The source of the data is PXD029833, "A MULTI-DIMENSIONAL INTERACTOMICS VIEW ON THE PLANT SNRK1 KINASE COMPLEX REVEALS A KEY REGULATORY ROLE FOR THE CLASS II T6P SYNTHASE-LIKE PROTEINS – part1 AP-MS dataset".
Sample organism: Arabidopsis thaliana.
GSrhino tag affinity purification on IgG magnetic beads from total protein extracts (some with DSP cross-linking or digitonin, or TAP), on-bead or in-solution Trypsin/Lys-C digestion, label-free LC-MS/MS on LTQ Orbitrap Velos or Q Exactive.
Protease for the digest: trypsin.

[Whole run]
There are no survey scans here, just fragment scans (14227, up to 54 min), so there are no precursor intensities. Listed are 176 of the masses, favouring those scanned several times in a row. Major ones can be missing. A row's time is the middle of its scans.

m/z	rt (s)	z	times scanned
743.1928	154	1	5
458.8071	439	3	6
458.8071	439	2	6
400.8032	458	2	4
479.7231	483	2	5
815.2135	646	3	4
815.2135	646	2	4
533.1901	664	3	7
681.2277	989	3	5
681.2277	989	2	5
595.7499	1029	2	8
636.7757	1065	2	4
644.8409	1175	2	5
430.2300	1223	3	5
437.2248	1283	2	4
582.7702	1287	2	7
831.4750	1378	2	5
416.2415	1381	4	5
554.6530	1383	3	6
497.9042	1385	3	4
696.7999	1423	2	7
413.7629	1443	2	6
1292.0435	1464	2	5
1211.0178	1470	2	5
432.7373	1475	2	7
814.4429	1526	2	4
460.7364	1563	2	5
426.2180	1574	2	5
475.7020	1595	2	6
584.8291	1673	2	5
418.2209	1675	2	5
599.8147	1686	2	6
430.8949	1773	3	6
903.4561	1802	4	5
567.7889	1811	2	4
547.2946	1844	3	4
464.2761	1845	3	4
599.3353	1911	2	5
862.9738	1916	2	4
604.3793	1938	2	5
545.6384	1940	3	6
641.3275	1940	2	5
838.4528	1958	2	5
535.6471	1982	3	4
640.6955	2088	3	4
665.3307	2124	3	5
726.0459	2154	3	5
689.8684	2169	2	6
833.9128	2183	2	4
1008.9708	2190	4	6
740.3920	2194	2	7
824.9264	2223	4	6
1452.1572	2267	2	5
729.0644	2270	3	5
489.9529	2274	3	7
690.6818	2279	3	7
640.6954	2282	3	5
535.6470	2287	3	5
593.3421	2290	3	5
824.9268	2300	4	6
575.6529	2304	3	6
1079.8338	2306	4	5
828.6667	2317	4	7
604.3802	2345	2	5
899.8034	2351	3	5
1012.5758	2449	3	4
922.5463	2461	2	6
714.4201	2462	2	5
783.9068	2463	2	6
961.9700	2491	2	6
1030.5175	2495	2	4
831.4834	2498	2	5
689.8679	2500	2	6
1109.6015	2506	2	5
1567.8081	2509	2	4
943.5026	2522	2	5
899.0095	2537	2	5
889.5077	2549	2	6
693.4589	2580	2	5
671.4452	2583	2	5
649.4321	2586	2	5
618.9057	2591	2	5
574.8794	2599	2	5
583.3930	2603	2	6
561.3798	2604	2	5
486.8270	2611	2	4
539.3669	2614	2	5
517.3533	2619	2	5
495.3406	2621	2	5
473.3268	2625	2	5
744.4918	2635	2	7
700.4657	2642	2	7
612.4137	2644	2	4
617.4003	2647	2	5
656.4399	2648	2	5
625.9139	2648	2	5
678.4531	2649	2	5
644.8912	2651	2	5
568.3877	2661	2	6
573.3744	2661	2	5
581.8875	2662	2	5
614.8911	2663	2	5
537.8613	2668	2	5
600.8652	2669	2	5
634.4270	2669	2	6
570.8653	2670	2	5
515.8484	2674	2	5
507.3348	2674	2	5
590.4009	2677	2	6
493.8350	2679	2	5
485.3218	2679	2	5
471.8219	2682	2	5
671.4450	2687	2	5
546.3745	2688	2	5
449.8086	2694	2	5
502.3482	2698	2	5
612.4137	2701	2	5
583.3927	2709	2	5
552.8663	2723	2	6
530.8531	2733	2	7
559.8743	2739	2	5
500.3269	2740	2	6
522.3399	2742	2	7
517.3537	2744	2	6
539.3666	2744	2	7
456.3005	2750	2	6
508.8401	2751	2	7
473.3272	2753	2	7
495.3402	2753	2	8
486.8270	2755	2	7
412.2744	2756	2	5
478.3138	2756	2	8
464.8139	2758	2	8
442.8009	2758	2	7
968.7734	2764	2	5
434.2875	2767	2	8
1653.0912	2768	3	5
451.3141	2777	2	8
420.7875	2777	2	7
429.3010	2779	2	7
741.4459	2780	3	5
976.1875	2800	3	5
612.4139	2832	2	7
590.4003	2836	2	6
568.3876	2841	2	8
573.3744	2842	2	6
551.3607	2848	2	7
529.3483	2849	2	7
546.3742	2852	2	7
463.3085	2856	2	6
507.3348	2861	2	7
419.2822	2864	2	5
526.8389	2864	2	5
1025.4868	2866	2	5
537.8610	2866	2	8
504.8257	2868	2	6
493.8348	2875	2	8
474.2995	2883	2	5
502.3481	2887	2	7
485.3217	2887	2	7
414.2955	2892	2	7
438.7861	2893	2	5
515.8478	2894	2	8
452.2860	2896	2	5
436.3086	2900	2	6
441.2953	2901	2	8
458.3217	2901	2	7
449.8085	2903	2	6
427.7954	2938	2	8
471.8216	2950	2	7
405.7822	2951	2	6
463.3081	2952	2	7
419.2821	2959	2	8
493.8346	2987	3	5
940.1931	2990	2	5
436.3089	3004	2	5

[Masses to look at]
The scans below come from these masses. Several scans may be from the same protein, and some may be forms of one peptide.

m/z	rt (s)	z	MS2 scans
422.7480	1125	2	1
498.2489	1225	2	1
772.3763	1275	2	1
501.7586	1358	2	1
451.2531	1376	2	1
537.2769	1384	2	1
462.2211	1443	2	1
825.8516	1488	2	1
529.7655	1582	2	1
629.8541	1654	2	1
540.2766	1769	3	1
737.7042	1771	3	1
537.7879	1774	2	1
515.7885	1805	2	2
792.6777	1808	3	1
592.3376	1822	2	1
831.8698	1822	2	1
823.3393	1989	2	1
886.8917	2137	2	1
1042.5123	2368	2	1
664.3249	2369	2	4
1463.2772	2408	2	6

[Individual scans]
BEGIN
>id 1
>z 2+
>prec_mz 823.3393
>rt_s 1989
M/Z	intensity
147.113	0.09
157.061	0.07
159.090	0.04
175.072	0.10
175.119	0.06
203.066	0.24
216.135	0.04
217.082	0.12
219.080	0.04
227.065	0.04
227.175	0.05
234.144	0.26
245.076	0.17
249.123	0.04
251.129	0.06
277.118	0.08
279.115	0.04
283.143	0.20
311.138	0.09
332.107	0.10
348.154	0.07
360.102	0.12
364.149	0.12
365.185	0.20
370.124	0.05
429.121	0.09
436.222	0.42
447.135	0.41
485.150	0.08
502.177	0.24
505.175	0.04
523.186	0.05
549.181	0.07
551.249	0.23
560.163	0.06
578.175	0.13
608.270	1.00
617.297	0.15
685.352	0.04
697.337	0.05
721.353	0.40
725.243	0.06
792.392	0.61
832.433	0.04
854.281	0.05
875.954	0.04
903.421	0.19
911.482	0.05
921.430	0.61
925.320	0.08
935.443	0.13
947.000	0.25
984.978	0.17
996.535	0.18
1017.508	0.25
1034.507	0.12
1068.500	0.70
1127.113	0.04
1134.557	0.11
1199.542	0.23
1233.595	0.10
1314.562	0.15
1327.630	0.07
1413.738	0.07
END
Candidate: SDEDMFEAIGN[Deamidated]AMSK, probability 99%
Protein: Probable alpha,alpha-trehalose-phosphate synthase [UDP-forming] 7 (TPS7, Q9LMI0)
Interpreted peaks: 147.113 [y1] | 234.144 [y2] | 365.185 [y3] | 436.222 [y4] | 551.249 [y5] | 608.270 [y6] | 721.353 [y7] | 792.392 [y8] | 921.430 [y9] | 1068.500 [y10] | 1199.542 [y11] | 1314.562 [y12] | 203.066 [b2] | 332.107 [b3] | 447.135 [b4] | 578.175 [b5] | 725.243 [b6] | 854.281 [b7] | 925.320 [b8] | 216.135 [y2-H2O] | 348.154 [y3-NH3] | 903.421 [y9-H2O] | 429.121 [b4-H2O] | 560.163 [b5-H2O] | 175.072 [a2] | 217.082 [internal DE-CO] | 219.080 [internal MS] | 227.065 [internal DE-H2O] | 245.076 [internal DE] | 249.123 [internal FE-CO] | 277.118 [internal FE] | 279.115 [internal MF] | 360.102 [internal DED] | 523.186 [internal EDMF]

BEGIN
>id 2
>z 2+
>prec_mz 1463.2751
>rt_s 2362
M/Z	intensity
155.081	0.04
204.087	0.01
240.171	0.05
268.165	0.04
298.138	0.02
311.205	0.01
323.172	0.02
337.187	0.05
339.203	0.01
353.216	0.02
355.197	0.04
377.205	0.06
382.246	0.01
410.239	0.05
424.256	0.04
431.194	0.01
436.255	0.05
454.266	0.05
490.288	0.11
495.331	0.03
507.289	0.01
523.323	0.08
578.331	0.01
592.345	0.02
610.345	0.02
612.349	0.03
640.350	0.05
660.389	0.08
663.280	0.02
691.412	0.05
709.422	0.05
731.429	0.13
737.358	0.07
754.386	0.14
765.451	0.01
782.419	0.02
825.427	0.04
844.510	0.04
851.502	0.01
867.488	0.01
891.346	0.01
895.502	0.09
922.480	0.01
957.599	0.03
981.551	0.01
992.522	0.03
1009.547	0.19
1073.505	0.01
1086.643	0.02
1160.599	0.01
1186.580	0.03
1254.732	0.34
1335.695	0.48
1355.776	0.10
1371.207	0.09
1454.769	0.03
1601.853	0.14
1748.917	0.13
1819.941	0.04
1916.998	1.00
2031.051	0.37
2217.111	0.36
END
Candidate: IAAPGISVWNPAFDMTPAELIAGIITEK, probability 99%
Protein: Methylthioribose-1-phosphate isomerase (AXX17_At2g04890, A0A178VTR7)
Interpreted peaks: 377.205 [y3] | 490.288 [y4] | 660.389 [y6] | 731.429 [y7] | 844.510 [y8] | 957.599 [y9] | 1086.643 [y10] | 1254.732 [y12] | 1355.776 [y13] | 1601.853 [y15] | 1748.917 [y16] | 1819.941 [y17] | 1916.998 [y18] | 2031.051 [y19] | 2217.111 [y20] | 1335.695 [y25²⁺] | 1371.207 [y26²⁺] | 353.216 [b4] | 410.239 [b5] | 523.323 [b6] | 610.345 [b7] | 709.422 [b8] | 895.502 [b9] | 1009.547 [b10] | 592.345 [b7-H2O] | 691.412 [b8-H2O] | 992.522 [b10-NH3] | 1160.599 [b12-NH3] | 382.246 [a5] | 495.331 [a6] | 981.551 [a10] | 1454.769 [parent-NH3²⁺] | 155.081 [internal PG] | 268.165 [internal PGI] | 298.138 [internal PAE] | 339.203 [internal APGI] | 355.197 [internal PGIS] | 431.194 [internal PAFD] | 454.266 [internal PGISV] | 663.280 [internal PAFDMT]

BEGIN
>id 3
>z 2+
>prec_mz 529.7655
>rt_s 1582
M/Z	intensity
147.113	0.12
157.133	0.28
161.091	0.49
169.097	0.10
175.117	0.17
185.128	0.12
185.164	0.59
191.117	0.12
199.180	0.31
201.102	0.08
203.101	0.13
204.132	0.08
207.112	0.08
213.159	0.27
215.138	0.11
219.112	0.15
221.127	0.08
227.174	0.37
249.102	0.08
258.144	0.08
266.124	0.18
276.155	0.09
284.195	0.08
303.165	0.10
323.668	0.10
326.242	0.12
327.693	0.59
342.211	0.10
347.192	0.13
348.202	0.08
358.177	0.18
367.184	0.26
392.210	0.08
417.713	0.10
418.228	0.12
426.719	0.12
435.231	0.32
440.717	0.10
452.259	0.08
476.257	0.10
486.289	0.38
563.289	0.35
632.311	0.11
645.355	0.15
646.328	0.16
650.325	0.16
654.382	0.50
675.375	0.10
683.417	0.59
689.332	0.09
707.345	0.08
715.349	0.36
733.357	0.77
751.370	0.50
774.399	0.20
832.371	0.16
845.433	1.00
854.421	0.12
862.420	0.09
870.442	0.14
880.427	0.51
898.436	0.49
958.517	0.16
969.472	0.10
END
Candidate: SPLHQSTFAA, probability 99%
Protein: Protein HAIKU1 (IKU1, O82170)
Interpreted peaks: 161.091 [y2] | 435.231 [b4] | 563.289 [b5] | 650.325 [b6] | 751.370 [b7] | 898.436 [b8] | 969.472 [b9] | 632.311 [b6-H2O] | 733.357 [b7-H2O] | 367.184 [b7-H2O²⁺] | 880.427 [b8-H2O] | 440.717 [b8-H2O²⁺] | 870.442 [a8] | 348.202 [internal PLH] | 476.257 [internal PLHQ]

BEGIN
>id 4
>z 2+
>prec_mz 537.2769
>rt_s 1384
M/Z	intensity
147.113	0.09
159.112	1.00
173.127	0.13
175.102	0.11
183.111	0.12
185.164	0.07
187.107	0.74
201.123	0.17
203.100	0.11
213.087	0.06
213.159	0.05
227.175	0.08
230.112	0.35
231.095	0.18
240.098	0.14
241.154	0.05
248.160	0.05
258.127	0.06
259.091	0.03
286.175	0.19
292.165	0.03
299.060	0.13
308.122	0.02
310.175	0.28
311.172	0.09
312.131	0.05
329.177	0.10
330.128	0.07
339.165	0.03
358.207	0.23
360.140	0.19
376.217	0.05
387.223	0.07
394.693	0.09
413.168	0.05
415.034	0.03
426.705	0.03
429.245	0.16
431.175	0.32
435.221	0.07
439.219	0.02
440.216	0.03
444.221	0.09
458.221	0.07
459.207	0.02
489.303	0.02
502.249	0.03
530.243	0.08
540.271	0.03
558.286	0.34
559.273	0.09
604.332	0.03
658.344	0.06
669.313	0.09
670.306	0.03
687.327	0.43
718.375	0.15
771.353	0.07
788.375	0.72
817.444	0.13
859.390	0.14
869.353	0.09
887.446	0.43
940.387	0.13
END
Candidate: SVVTEEAKPN, probability 99%
Protein: Eukaryotic translation initiation factor 4E-1 (EIF4E1, O23252)
Interpreted peaks: 230.112 [y2] | 358.207 [y3] | 429.245 [y4] | 558.286 [y5] | 687.327 [y6] | 788.375 [y7] | 394.693 [y7²⁺] | 887.446 [y8] | 444.221 [y8²⁺] | 187.107 [b2] | 286.175 [b3] | 387.223 [b4] | 213.087 [y2-NH3] | 540.271 [y5-H2O] | 669.313 [y6-H2O] | 670.306 [y6-NH3] | 771.353 [y7-NH3] | 435.221 [y8-H2O²⁺] | 159.112 [a2] | 173.127 [internal VT-CO] | 183.111 [internal VT-H2O] | 201.123 [internal VT] | 203.100 [internal TE-CO] | 231.095 [internal TE] | 259.091 [internal EE] | 330.128 [internal EEA] | 360.140 [internal TEE] | 431.175 [internal TEEA] | 458.221 [internal EEAK] | 459.207 [internal VTEE]

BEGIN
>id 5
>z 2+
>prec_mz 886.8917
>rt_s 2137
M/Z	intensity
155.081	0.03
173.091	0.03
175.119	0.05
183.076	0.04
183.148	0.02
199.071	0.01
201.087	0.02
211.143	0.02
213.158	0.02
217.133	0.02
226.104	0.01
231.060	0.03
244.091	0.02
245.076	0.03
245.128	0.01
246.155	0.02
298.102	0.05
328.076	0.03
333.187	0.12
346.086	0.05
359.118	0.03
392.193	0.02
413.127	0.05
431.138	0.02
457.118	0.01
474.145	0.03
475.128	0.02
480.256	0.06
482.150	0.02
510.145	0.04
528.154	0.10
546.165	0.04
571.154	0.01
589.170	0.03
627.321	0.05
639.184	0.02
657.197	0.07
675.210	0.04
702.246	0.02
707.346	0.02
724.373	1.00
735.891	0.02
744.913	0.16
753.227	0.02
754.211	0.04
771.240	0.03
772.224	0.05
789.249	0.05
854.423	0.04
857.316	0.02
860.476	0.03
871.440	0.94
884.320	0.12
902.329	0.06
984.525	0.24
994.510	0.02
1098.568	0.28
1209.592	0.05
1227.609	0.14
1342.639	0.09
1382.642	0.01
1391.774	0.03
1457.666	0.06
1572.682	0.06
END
Candidate: EADDDENIFPFFSAR, probability 99%
Protein: Ethylene-responsive transcription factor ERF115 (ERF115, Q9LY29)
Interpreted peaks: 175.119 [y1] | 246.155 [y2] | 333.187 [y3] | 480.256 [y4] | 627.321 [y5] | 724.373 [y6] | 871.440 [y7] | 984.525 [y8] | 1098.568 [y9] | 1227.609 [y10] | 1342.639 [y11] | 1457.666 [y12] | 1572.682 [y13] | 201.087 [b2] | 431.138 [b4] | 546.165 [b5] | 675.210 [b6] | 789.249 [b7] | 902.329 [b8] | 707.346 [y6-NH3] | 854.423 [y7-NH3] | 1209.592 [y10-H2O] | 183.076 [b2-H2O] | 298.102 [b3-H2O] | 413.127 [b4-H2O] | 528.154 [b5-H2O] | 657.197 [b6-H2O] | 771.240 [b7-H2O] | 772.224 [b7-NH3] | 884.320 [b8-H2O] | 173.091 [a2] | 217.133 [internal FP-CO] | 231.060 [internal DD] | 244.091 [internal EN] | 245.076 [internal DE] | 245.128 [internal FP] | 346.086 [internal DDD] | 359.118 [internal DEN] | 392.193 [internal FPF] | 474.145 [internal DDEN] | 475.128 [internal DDDE]

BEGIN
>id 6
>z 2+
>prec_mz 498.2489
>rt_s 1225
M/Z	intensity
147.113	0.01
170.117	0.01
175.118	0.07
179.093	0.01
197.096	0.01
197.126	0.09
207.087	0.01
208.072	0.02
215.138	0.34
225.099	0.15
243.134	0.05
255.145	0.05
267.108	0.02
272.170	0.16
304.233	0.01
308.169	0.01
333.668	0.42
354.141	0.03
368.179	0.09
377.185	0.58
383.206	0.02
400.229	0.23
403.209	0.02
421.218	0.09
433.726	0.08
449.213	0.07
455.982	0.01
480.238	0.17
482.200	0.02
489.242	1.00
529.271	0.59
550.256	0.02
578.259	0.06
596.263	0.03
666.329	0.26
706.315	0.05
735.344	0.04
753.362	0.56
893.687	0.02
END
Candidate: ELSHEQPR, probability 99%
Protein: U1 small nuclear ribonucleoprotein 70 kDa (RNU1, Q42404)
Interpreted peaks: 175.118 [y1] | 272.170 [y2] | 400.229 [y3] | 529.271 [y4] | 666.329 [y5] | 333.668 [y5²⁺] | 753.362 [y6] | 377.185 [y6²⁺] | 433.726 [y7²⁺] | 243.134 [b2] | 596.263 [b5] | 255.145 [y2-NH3] | 383.206 [y3-NH3] | 735.344 [y6-H2O] | 368.179 [y6-H2O²⁺] | 449.213 [b4-H2O] | 578.259 [b5-H2O] | 706.315 [b6-H2O] | 215.138 [a2] | 489.242 [parent-H2O²⁺] | 207.087 [internal SH-H2O] | 225.099 [internal SH] | 267.108 [internal HE] | 354.141 [internal SHE] | 482.200 [internal SHEQ]

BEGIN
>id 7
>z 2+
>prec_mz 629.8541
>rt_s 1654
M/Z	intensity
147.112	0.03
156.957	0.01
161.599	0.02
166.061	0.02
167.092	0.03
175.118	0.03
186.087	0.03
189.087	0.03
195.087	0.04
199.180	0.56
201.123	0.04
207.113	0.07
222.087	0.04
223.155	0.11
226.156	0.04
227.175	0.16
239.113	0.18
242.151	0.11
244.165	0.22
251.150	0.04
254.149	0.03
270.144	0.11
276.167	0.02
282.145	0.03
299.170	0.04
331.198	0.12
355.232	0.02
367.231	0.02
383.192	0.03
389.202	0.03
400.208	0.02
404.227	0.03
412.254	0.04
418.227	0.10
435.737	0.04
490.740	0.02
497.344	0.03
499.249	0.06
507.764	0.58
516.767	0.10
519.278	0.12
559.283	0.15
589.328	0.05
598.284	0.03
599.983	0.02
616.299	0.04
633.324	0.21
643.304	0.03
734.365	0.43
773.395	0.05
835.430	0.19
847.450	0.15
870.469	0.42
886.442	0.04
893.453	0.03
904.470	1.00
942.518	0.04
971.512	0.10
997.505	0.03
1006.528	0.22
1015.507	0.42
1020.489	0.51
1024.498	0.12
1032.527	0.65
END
Candidate: LLQGLTNTSSPK, probability 99%
Protein: alpha,alpha-trehalose-phosphate synthase (UDP-forming) (AT9943_LOCUS4232, A0A7G2E345)
Interpreted peaks: 147.112 [y1] | 244.165 [y2] | 331.198 [y3] | 418.227 [y4] | 519.278 [y5] | 633.324 [y6] | 734.365 [y7] | 847.450 [y8] | 904.470 [y9] | 1032.527 [y10] | 516.767 [y10²⁺] | 227.175 [b2] | 355.232 [b3] | 412.254 [b4] | 226.156 [y2-H2O] | 1015.507 [y10-NH3] | 507.764 [y10-H2O²⁺] | 199.180 [a2] | 186.087 [internal QG] | 189.087 [internal TS] | 242.151 [internal LQ] | 299.170 [internal LQG]

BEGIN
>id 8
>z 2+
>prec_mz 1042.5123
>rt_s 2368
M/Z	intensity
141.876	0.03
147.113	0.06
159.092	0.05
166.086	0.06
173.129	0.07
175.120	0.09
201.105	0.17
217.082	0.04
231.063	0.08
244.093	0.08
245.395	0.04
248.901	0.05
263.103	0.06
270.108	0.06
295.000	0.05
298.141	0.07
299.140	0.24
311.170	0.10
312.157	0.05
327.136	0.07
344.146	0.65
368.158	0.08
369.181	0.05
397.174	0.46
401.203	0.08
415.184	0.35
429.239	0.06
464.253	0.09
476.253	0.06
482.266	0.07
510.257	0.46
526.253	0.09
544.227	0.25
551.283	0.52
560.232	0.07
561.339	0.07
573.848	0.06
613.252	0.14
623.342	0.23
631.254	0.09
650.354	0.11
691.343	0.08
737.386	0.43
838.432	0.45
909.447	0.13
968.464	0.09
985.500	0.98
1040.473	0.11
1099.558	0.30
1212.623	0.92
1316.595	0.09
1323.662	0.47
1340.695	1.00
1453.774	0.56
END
Candidate: DDLAESLQNLFTSVSSMVK, probability 99%
Protein: Biogenesis of lysosome-related organelles complex 1 subunit 2 (BLOS2, F4K657)
Interpreted peaks: 147.113 [y1] | 464.253 [y4] | 551.283 [y5] | 650.354 [y6] | 737.386 [y7] | 838.432 [y8] | 985.500 [y9] | 1212.623 [y11] | 1340.695 [y12] | 1453.774 [y13] | 231.063 [b2] | 344.146 [b3] | 415.184 [b4] | 544.227 [b5] | 631.254 [b6] | 968.464 [y9-NH3] | 1323.662 [y12-NH3] | 397.174 [b4-H2O] | 613.252 [b6-H2O] | 217.082 [internal ES] | 401.203 [internal LAES] | 476.253 [internal NLFT]

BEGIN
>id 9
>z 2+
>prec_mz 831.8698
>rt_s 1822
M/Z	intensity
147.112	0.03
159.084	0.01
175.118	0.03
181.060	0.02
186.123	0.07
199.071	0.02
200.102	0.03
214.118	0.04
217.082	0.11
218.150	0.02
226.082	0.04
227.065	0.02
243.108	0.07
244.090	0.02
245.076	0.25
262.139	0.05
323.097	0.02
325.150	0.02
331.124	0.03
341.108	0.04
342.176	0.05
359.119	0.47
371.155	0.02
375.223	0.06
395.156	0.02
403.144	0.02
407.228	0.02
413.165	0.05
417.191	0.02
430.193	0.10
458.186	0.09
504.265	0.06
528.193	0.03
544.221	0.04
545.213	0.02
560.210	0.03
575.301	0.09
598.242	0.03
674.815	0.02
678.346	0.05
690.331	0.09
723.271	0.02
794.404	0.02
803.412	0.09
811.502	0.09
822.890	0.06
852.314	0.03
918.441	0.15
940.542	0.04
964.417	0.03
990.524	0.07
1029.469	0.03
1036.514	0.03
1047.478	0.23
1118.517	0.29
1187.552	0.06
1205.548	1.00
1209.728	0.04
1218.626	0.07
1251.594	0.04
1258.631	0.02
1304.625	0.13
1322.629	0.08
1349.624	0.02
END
Candidate: DENVSAEDLDAELDK, probability 99%
Protein: THO complex subunit 4B (ALY2, Q8L719)
Interpreted peaks: 147.112 [y1] | 262.139 [y2] | 375.223 [y3] | 504.265 [y4] | 575.301 [y5] | 690.331 [y6] | 803.412 [y7] | 918.441 [y8] | 1047.478 [y9] | 1118.517 [y10] | 1205.548 [y11] | 1304.625 [y12] | 245.076 [b2] | 359.119 [b3] | 458.186 [b4] | 545.213 [b5] | 1029.469 [y9-H2O] | 227.065 [b2-H2O] | 341.108 [b3-H2O] | 528.193 [b5-NH3] | 598.242 [b6-H2O] | 217.082 [a2] | 331.124 [a3] | 430.193 [a4] | 186.123 [internal NV-CO] | 214.118 [internal NV] | 226.082 [internal EN-H2O] | 244.090 [internal EN] | 403.144 [internal SAED]

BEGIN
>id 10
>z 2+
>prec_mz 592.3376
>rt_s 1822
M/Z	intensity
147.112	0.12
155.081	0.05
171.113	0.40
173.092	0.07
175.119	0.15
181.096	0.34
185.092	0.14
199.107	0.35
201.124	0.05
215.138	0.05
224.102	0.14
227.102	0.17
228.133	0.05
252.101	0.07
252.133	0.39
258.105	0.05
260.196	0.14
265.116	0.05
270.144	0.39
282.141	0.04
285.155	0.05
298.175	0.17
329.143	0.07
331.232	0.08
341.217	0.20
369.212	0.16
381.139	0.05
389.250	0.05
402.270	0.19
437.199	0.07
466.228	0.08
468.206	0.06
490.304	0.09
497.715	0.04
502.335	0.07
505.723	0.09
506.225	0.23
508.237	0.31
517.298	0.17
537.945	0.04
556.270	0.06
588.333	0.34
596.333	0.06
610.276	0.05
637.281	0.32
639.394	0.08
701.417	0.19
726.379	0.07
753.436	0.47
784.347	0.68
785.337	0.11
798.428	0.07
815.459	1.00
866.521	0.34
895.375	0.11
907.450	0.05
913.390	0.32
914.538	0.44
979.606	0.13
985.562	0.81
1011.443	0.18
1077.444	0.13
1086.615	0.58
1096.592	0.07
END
Candidate: PTAVNLADAALK, probability 99%
Protein: Methylthioribose-1-phosphate isomerase (AXX17_At2g04890, A0A178VTR7)
Interpreted peaks: 147.112 [y1] | 260.196 [y2] | 331.232 [y3] | 402.270 [y4] | 517.298 [y5] | 588.333 [y6] | 701.417 [y7] | 815.459 [y8] | 985.562 [y10] | 1086.615 [y11] | 199.107 [b2] | 270.144 [b3] | 369.212 [b4] | 596.333 [b6] | 798.428 [y8-NH3] | 181.096 [b2-H2O] | 252.133 [b3-H2O] | 466.228 [b5-NH3] | 907.450 [b10-NH3] | 171.113 [a2] | 341.217 [a4] | 155.081 [internal TA-H2O] | 173.092 [internal TA] | 228.133 [internal NL] | 258.105 [internal ADA] | 285.155 [internal AVN] | 329.143 [internal ADAA]

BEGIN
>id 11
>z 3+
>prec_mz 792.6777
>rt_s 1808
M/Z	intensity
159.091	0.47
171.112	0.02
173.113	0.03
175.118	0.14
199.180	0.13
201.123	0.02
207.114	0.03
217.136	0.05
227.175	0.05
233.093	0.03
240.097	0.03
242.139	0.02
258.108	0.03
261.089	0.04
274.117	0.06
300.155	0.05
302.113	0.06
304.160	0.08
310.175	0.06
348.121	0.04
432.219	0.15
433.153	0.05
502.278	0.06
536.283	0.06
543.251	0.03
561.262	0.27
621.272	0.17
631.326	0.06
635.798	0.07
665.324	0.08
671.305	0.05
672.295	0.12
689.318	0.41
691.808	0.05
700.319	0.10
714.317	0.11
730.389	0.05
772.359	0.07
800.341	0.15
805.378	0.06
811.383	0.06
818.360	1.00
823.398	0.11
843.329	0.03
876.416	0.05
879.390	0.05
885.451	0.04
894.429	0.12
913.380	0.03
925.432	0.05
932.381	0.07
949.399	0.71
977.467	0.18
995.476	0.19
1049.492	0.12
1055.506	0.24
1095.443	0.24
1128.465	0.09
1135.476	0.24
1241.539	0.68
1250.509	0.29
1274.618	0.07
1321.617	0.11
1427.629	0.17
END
Candidate: IGEVHEGTATMDWMEQEQER, probability 99%
Protein: Elongation factor G, chloroplastic (CPEFG, Q9SI75)
Interpreted peaks: 175.118 [y1] | 304.160 [y2] | 432.219 [y3] | 561.262 [y4] | 689.318 [y5] | 818.360 [y6] | 949.399 [y7] | 1135.476 [y8] | 1250.509 [y9] | 171.112 [b2] | 300.155 [b3] | 536.283 [b5] | 665.324 [b6] | 823.398 [b8] | 894.429 [b9] | 995.476 [b10] | 1241.539 [b12] | 621.272 [b12²⁺] | 1427.629 [b13] | 714.317 [b13²⁺] | 543.251 [y4-H2O] | 671.305 [y5-H2O] | 672.295 [y5-NH3] | 800.341 [y6-H2O] | 932.381 [y7-NH3] | 805.378 [b8-H2O] | 876.416 [b9-H2O] | 977.467 [b10-H2O] | 233.093 [internal TM] | 240.097 [internal EQ-H2O] | 258.108 [internal EQ] | 261.089 [internal ME] | 274.117 [internal DW-CO] | 302.113 [internal DW] | 348.121 [internal TMD] | 433.153 [internal MDW] | 159.091 [imm(W)]

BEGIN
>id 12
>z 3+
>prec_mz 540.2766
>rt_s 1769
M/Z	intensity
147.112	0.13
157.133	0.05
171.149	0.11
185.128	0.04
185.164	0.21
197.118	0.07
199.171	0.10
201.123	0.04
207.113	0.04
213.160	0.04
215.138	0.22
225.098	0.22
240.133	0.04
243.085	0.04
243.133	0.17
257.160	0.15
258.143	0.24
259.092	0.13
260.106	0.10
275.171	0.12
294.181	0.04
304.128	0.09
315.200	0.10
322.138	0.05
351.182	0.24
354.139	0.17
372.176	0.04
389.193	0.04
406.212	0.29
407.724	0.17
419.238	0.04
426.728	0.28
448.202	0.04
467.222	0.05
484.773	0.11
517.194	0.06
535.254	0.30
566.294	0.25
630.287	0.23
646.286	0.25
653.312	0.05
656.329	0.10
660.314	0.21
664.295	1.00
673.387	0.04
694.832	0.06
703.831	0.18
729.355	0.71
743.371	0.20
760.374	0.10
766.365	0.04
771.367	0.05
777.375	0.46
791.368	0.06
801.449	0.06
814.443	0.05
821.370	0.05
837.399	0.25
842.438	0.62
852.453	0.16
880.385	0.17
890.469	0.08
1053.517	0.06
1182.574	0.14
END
Candidate: VLSHEYLIEEMQK, probability 99%
Protein: Mutator-like transposase (A0MEZ6)
Interpreted peaks: 147.112 [y1] | 275.171 [y2] | 406.212 [y3] | 535.254 [y4] | 664.295 [y5] | 777.375 [y6] | 389.193 [y6²⁺] | 890.469 [y7] | 1053.517 [y8] | 1182.574 [y9] | 660.314 [y10²⁺] | 703.831 [y11²⁺] | 760.374 [y12²⁺] | 213.160 [b2] | 566.294 [b5] | 729.355 [b6] | 842.438 [b7] | 257.160 [y2-H2O] | 258.143 [y2-NH3] | 646.286 [y5-H2O] | 694.832 [y11-H2O²⁺] | 419.238 [b4-H2O] | 185.164 [a2] | 814.443 [a7] | 201.123 [internal LS] | 215.138 [internal IE-CO] | 225.098 [internal SH] | 243.133 [internal IE] | 259.092 [internal EE] | 260.106 [internal MQ] | 354.139 [internal SHE] | 372.176 [internal IEE] | 467.222 [internal LSHE]

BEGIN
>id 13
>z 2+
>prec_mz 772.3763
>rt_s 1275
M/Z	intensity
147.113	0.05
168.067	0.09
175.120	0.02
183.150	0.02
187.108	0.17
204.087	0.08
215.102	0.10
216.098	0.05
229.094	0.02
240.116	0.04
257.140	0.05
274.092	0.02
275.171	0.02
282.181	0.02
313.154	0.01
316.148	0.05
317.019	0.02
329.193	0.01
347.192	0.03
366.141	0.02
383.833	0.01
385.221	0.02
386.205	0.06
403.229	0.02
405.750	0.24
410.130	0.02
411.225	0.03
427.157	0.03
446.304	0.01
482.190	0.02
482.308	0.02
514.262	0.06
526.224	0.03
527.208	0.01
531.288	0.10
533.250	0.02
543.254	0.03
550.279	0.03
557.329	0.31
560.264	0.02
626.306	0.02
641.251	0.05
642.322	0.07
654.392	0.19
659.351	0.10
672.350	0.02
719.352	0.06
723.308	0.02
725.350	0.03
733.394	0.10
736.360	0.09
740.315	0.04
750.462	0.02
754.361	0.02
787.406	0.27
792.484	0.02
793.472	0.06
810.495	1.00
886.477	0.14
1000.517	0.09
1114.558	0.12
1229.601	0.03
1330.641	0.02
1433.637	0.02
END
Candidate: DVTNNNVQQQQQK, probability 99%
Protein: GAGA-binding transcriptional activator (AT9943_LOCUS6148, A0A7G2E4T8)
Interpreted peaks: 147.113 [y1] | 275.171 [y2] | 403.229 [y3] | 531.288 [y4] | 659.351 [y5] | 787.406 [y6] | 886.477 [y7] | 1000.517 [y8] | 1114.558 [y9] | 215.102 [b2] | 316.148 [b3] | 385.221 [y3-H2O] | 386.205 [y3-NH3] | 514.262 [y4-NH3] | 642.322 [y5-NH3] | 526.224 [b5-H2O] | 527.208 [b5-NH3] | 641.251 [b6-NH3] | 740.315 [b7-NH3] | 187.108 [a2]

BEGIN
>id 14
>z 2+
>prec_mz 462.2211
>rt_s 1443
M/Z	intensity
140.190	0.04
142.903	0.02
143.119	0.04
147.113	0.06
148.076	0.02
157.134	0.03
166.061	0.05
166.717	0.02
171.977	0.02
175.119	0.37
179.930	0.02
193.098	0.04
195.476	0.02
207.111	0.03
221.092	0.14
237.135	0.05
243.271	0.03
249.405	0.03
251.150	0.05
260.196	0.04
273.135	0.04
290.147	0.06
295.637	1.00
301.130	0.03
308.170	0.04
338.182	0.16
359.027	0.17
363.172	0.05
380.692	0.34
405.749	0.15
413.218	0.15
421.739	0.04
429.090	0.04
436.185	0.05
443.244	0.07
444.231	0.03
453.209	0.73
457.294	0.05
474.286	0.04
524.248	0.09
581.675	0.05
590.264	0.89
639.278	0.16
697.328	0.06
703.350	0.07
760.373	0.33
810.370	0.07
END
Candidate: YGIHYDR, probability 99%
Protein: THO complex subunit 4B (ALY2, Q8L719)
Interpreted peaks: 175.119 [y1] | 290.147 [y2] | 453.209 [y3] | 590.264 [y4] | 295.637 [y4²⁺] | 703.350 [y5] | 760.373 [y6] | 380.692 [y6²⁺] | 221.092 [b2] | 436.185 [y3-NH3] | 193.098 [a2] | 251.150 [internal IH] | 273.135 [internal HY-CO] | 301.130 [internal HY] | 308.170 [internal GIH]

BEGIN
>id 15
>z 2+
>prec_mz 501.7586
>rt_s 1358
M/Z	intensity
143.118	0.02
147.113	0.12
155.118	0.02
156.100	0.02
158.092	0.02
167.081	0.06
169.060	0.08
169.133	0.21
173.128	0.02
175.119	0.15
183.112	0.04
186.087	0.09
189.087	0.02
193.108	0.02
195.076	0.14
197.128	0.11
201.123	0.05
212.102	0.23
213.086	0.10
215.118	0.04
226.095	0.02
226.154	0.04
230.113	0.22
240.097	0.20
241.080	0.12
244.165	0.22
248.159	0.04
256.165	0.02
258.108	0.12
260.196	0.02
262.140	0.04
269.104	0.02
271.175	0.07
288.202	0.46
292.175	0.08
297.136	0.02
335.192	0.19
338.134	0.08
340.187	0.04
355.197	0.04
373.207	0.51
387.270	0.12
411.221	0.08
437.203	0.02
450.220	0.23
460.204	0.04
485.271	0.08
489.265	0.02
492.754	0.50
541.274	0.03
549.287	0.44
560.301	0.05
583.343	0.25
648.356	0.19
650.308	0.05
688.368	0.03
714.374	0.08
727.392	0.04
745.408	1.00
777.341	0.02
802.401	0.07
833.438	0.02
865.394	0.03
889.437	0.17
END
Candidate: QEPVVDSTK, probability 99%
Protein: hypothetical protein (AT9943_LOCUS19392, A0A7G2FBI3)
Interpreted peaks: 147.113 [y1] | 248.159 [y2] | 335.192 [y3] | 450.220 [y4] | 549.287 [y5] | 648.356 [y6] | 745.408 [y7] | 373.207 [y7²⁺] | 258.108 [b2] | 727.392 [y7-H2O] | 240.097 [b2-H2O] | 241.080 [b2-NH3] | 338.134 [b3-NH3] | 437.203 [b4-NH3] | 650.308 [b6-H2O] | 230.113 [a2] | 492.754 [parent-H2O²⁺] | 169.133 [internal PV-CO] | 189.087 [internal ST] | 197.128 [internal PV] | 411.221 [internal PVVD]

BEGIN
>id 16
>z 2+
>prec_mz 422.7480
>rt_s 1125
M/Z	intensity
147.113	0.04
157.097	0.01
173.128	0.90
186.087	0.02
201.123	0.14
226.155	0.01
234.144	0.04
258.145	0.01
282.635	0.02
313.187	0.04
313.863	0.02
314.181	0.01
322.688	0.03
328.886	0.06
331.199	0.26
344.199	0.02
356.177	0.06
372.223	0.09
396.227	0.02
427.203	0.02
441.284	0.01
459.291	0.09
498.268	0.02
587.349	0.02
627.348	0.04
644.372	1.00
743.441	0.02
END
Candidate: TVGQKPSK, probability 99%
Protein: Probable alpha,alpha-trehalose-phosphate synthase [UDP-forming] 7 (TPS7, Q9LMI0) (or a close relative)
Interpreted peaks: 147.113 [y1] | 234.144 [y2] | 331.199 [y3] | 459.291 [y4] | 587.349 [y5] | 644.372 [y6] | 322.688 [y6²⁺] | 743.441 [y7] | 372.223 [y7²⁺] | 201.123 [b2] | 258.145 [b3] | 313.187 [y3-H2O] | 441.284 [y4-H2O] | 627.348 [y6-NH3] | 173.128 [a2] | 157.097 [internal VG] | 186.087 [internal GQ] | 226.155 [internal KP] | 314.181 [internal GQK]

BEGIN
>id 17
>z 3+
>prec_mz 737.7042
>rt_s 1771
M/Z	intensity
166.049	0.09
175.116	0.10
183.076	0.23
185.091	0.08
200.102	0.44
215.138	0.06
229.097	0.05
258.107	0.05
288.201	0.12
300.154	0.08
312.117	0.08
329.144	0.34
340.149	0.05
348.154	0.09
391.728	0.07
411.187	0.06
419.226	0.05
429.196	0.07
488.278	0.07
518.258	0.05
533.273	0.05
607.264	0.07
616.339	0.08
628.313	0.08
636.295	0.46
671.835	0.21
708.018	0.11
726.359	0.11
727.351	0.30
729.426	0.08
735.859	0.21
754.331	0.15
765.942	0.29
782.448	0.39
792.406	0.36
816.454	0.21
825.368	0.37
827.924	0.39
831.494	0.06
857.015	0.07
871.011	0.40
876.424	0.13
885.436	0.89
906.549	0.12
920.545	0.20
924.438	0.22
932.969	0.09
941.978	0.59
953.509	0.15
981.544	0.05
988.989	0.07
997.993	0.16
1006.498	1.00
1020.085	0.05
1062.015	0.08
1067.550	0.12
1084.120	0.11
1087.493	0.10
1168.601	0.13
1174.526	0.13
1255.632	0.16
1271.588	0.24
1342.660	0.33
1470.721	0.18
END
Candidate: AQEIDALQSSTNHSLQAELR, probability 99%
Protein: DUF7725 domain-containing protein (AN1_LOCUS25624, A0A654GAV0)
Interpreted peaks: 175.116 [y1] | 288.201 [y2] | 488.278 [y4] | 616.339 [y5] | 729.426 [y6] | 816.454 [y7] | 953.509 [y8] | 1067.550 [y9] | 1168.601 [y10] | 1255.632 [y11] | 628.313 [y11²⁺] | 1342.660 [y12] | 671.835 [y12²⁺] | 1470.721 [y13] | 735.859 [y13²⁺] | 792.406 [y14²⁺] | 827.924 [y15²⁺] | 885.436 [y16²⁺] | 941.978 [y17²⁺] | 1006.498 [y18²⁺] | 200.102 [b2] | 329.144 [b3] | 727.351 [y13-NH3²⁺] | 876.424 [y16-H2O²⁺] | 932.969 [y17-H2O²⁺] | 997.993 [y18-NH3²⁺] | 1062.015 [y19-NH3²⁺] | 183.076 [b2-NH3] | 312.117 [b3-NH3] | 258.107 [internal QE] | 429.196 [internal EIDA]
Likely co-fragmented peptide: TTPSYVAFTDSER (2+), giving 300.154 [b3] | 607.264 [y5] | 754.331 [y6] | 825.368 [y7] | 924.438 [y8] | 1087.493 [y9] | 1174.526 [y10] | 1271.588 [y11]

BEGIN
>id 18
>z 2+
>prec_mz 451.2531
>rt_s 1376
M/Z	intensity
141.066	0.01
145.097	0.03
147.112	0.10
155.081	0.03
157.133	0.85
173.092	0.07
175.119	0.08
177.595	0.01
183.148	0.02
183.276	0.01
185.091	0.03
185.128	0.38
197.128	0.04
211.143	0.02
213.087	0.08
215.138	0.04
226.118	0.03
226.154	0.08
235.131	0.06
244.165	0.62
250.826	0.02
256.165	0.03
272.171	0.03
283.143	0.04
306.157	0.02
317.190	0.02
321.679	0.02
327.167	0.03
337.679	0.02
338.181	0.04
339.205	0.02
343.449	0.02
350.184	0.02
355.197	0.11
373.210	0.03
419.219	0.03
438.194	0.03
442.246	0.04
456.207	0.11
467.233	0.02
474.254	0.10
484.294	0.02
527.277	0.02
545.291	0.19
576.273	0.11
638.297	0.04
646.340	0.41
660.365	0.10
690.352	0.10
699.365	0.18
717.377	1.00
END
Candidate: ALATATEPK, probability 99%
Protein: Methylthioribose-1-phosphate isomerase (AXX17_At2g04890, A0A178VTR7)
Interpreted peaks: 147.112 [y1] | 244.165 [y2] | 373.210 [y3] | 474.254 [y4] | 545.291 [y5] | 646.340 [y6] | 717.377 [y7] | 185.128 [b2] | 256.165 [b3] | 226.154 [y2-H2O] | 355.197 [y3-H2O] | 527.277 [y5-H2O] | 699.365 [y7-H2O] | 350.184 [y7-H2O²⁺] | 339.205 [b4-H2O] | 157.133 [a2] | 442.246 [parent-H2O²⁺] | 145.097 [internal AT-CO] | 155.081 [internal AT-H2O] | 173.092 [internal AT]

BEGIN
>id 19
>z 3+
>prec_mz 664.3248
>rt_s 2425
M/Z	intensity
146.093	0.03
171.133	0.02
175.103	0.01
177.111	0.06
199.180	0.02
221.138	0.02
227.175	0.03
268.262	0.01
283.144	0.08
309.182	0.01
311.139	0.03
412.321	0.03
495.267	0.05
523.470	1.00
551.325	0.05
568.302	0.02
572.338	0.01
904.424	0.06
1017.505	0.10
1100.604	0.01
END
Candidate: none found

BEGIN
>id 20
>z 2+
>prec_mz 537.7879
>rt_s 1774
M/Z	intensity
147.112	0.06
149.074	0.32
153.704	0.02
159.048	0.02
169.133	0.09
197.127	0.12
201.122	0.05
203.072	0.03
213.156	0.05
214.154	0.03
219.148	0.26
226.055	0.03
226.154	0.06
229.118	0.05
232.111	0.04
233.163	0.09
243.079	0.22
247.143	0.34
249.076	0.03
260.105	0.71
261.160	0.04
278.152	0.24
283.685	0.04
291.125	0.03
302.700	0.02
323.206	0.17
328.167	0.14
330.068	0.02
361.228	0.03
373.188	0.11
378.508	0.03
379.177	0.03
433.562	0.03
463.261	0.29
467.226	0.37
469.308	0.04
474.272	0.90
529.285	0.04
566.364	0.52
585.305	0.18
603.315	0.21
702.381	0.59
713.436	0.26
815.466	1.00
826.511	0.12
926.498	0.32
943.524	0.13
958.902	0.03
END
Candidate: MQIVEPVMK, probability 99%
Protein: Probable alpha,alpha-trehalose-phosphate synthase [UDP-forming] 7 (TPS7, Q9LMI0)
Interpreted peaks: 147.112 [y1] | 278.152 [y2] | 474.272 [y4] | 603.315 [y5] | 702.381 [y6] | 815.466 [y7] | 943.524 [y8] | 260.105 [b2] | 373.188 [b3] | 585.305 [y5-H2O] | 926.498 [y8-NH3] | 463.261 [y8-H2O²⁺] | 243.079 [b2-NH3] | 232.111 [a2] | 169.133 [internal PV-CO] | 197.127 [internal PV] | 201.122 [internal VE-CO] | 229.118 [internal VE] | 328.167 [internal PVM]

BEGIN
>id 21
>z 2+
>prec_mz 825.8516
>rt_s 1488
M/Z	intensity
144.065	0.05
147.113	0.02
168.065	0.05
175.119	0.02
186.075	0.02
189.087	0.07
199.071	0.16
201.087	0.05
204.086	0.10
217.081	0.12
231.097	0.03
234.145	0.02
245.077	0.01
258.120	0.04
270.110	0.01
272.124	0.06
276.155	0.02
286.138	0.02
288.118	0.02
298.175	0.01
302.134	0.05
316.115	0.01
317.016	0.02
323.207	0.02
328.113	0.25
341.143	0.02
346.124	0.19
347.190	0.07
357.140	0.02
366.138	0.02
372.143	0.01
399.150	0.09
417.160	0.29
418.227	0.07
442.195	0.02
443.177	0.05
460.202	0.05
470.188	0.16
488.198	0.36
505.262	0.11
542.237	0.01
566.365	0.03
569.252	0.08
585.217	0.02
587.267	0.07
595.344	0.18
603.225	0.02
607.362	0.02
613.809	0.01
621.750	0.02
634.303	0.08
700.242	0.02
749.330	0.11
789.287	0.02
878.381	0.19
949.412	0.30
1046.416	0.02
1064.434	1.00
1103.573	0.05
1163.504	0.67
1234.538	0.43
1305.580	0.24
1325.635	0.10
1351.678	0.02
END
Candidate: DTEAAVDAEDESAAEK, probability 99%
Protein: H/ACA ribonucleoprotein complex subunit 4 (CBF5, Q9LD90)
Interpreted peaks: 147.113 [y1] | 276.155 [y2] | 347.190 [y3] | 418.227 [y4] | 505.262 [y5] | 634.303 [y6] | 749.330 [y7] | 878.381 [y8] | 949.412 [y9] | 1064.434 [y10] | 1163.504 [y11] | 1234.538 [y12] | 1305.580 [y13] | 217.081 [b2] | 346.124 [b3] | 417.160 [b4] | 488.198 [b5] | 587.267 [b6] | 1046.416 [y10-H2O] | 199.071 [b2-H2O] | 328.113 [b3-H2O] | 399.150 [b4-H2O] | 470.188 [b5-H2O] | 569.252 [b6-H2O] | 189.087 [a2] | 460.202 [a5] | 201.087 [internal EA] | 231.097 [internal TE] | 245.077 [internal ED] | 270.110 [internal ESA-H2O] | 272.124 [internal EAA] | 286.138 [internal AVD] | 288.118 [internal ESA] | 302.134 [internal TEA] | 316.115 [internal DAE]

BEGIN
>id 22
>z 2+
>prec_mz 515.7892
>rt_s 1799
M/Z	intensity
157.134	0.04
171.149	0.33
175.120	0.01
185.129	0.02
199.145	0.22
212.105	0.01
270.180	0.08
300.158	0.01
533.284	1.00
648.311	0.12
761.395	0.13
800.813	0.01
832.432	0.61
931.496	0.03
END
Candidate: VVALDPNFR, probability 99%
Protein: Probable alpha,alpha-trehalose-phosphate synthase [UDP-forming] 7 (TPS7, Q9LMI0) (or a close relative)
Interpreted peaks: 175.120 [y1] | 533.284 [y4] | 648.311 [y5] | 761.395 [y6] | 832.432 [y7] | 931.496 [y8] | 199.145 [b2] | 270.180 [b3] | 171.149 [a2] | 157.134 [internal AL-CO] | 185.129 [internal AL] | 212.105 [internal PN] | 300.158 [internal ALD]

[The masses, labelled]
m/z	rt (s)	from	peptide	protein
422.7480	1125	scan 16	TVGQKPSK	TPS7 (or a close relative)
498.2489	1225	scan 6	ELSHEQPR	RNU1
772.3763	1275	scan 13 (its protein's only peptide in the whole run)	DVTNNNVQQQQQK	GAGA-binding transcriptional activator (A0A7G2E4T8) (rests on one peptide)
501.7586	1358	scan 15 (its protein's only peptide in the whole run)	QEPVVDSTK	hypothetical protein (A0A7G2FBI3) (rests on one peptide)
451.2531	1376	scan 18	ALATATEPK	Methylthioribose-1-phosphate isomerase (A0A178VTR7)
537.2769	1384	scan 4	SVVTEEAKPN	EIF4E1
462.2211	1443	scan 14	YGIHYDR	ALY2
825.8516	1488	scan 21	DTEAAVDAEDESAAEK	CBF5
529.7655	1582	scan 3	SPLHQSTFAA	IKU1
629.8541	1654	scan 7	LLQGLTNTSSPK	alpha,alpha-trehalose-phosphate synthase (UDP-forming) (A0A7G2E345)
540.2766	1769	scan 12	VLSHEYLIEEMQK	Mutator-like transposase (A0MEZ6)
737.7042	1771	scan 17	AQEIDALQSSTNHSLQAELR	DUF7725 domain-containing protein (A0A654GAV0)
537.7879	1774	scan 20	MQIVEPVMK	TPS7
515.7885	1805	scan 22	VVALDPNFR	TPS7 (or a close relative)
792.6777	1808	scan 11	IGEVHEGTATMDWMEQEQER	CPEFG
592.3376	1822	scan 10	PTAVNLADAALK	Methylthioribose-1-phosphate isomerase (A0A178VTR7)
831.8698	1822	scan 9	DENVSAEDLDAELDK	ALY2
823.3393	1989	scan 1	SDEDMFEAIGN[Deamidated]AMSK	TPS7
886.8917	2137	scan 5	EADDDENIFPFFSAR	ERF115
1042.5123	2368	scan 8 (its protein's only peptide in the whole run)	DDLAESLQNLFTSVSSMVK	BLOS2 (rests on one peptide)
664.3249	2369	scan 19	not assigned	-
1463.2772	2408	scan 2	IAAPGISVWNPAFDMTPAELIAGIITEK	Methylthioribose-1-phosphate isomerase (A0A178VTR7)

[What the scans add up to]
- Scans 1, 16, 20 and 22: 4 peptides of Probable alpha,alpha-trehalose-phosphate synthase [UDP-forming] 7 (TPS7, Q9LMI0). These scans cover residues 561-569, 676-684, 781-795 and 808-815 of its 851 residues. 2 of the peptides could also come from a close relative.
- Scans 2, 10 and 18: 3 peptides of Methylthioribose-1-phosphate isomerase (AXX17_At2g04890, A0A178VTR7). These scans cover residues 98-109, 117-125 and 321-348 of its 374 residues.
- Scans 9 and 14: 2 peptides of THO complex subunit 4B (ALY2, Q8L719). These scans cover residues 137-143 and 269-283 of its 292 residues.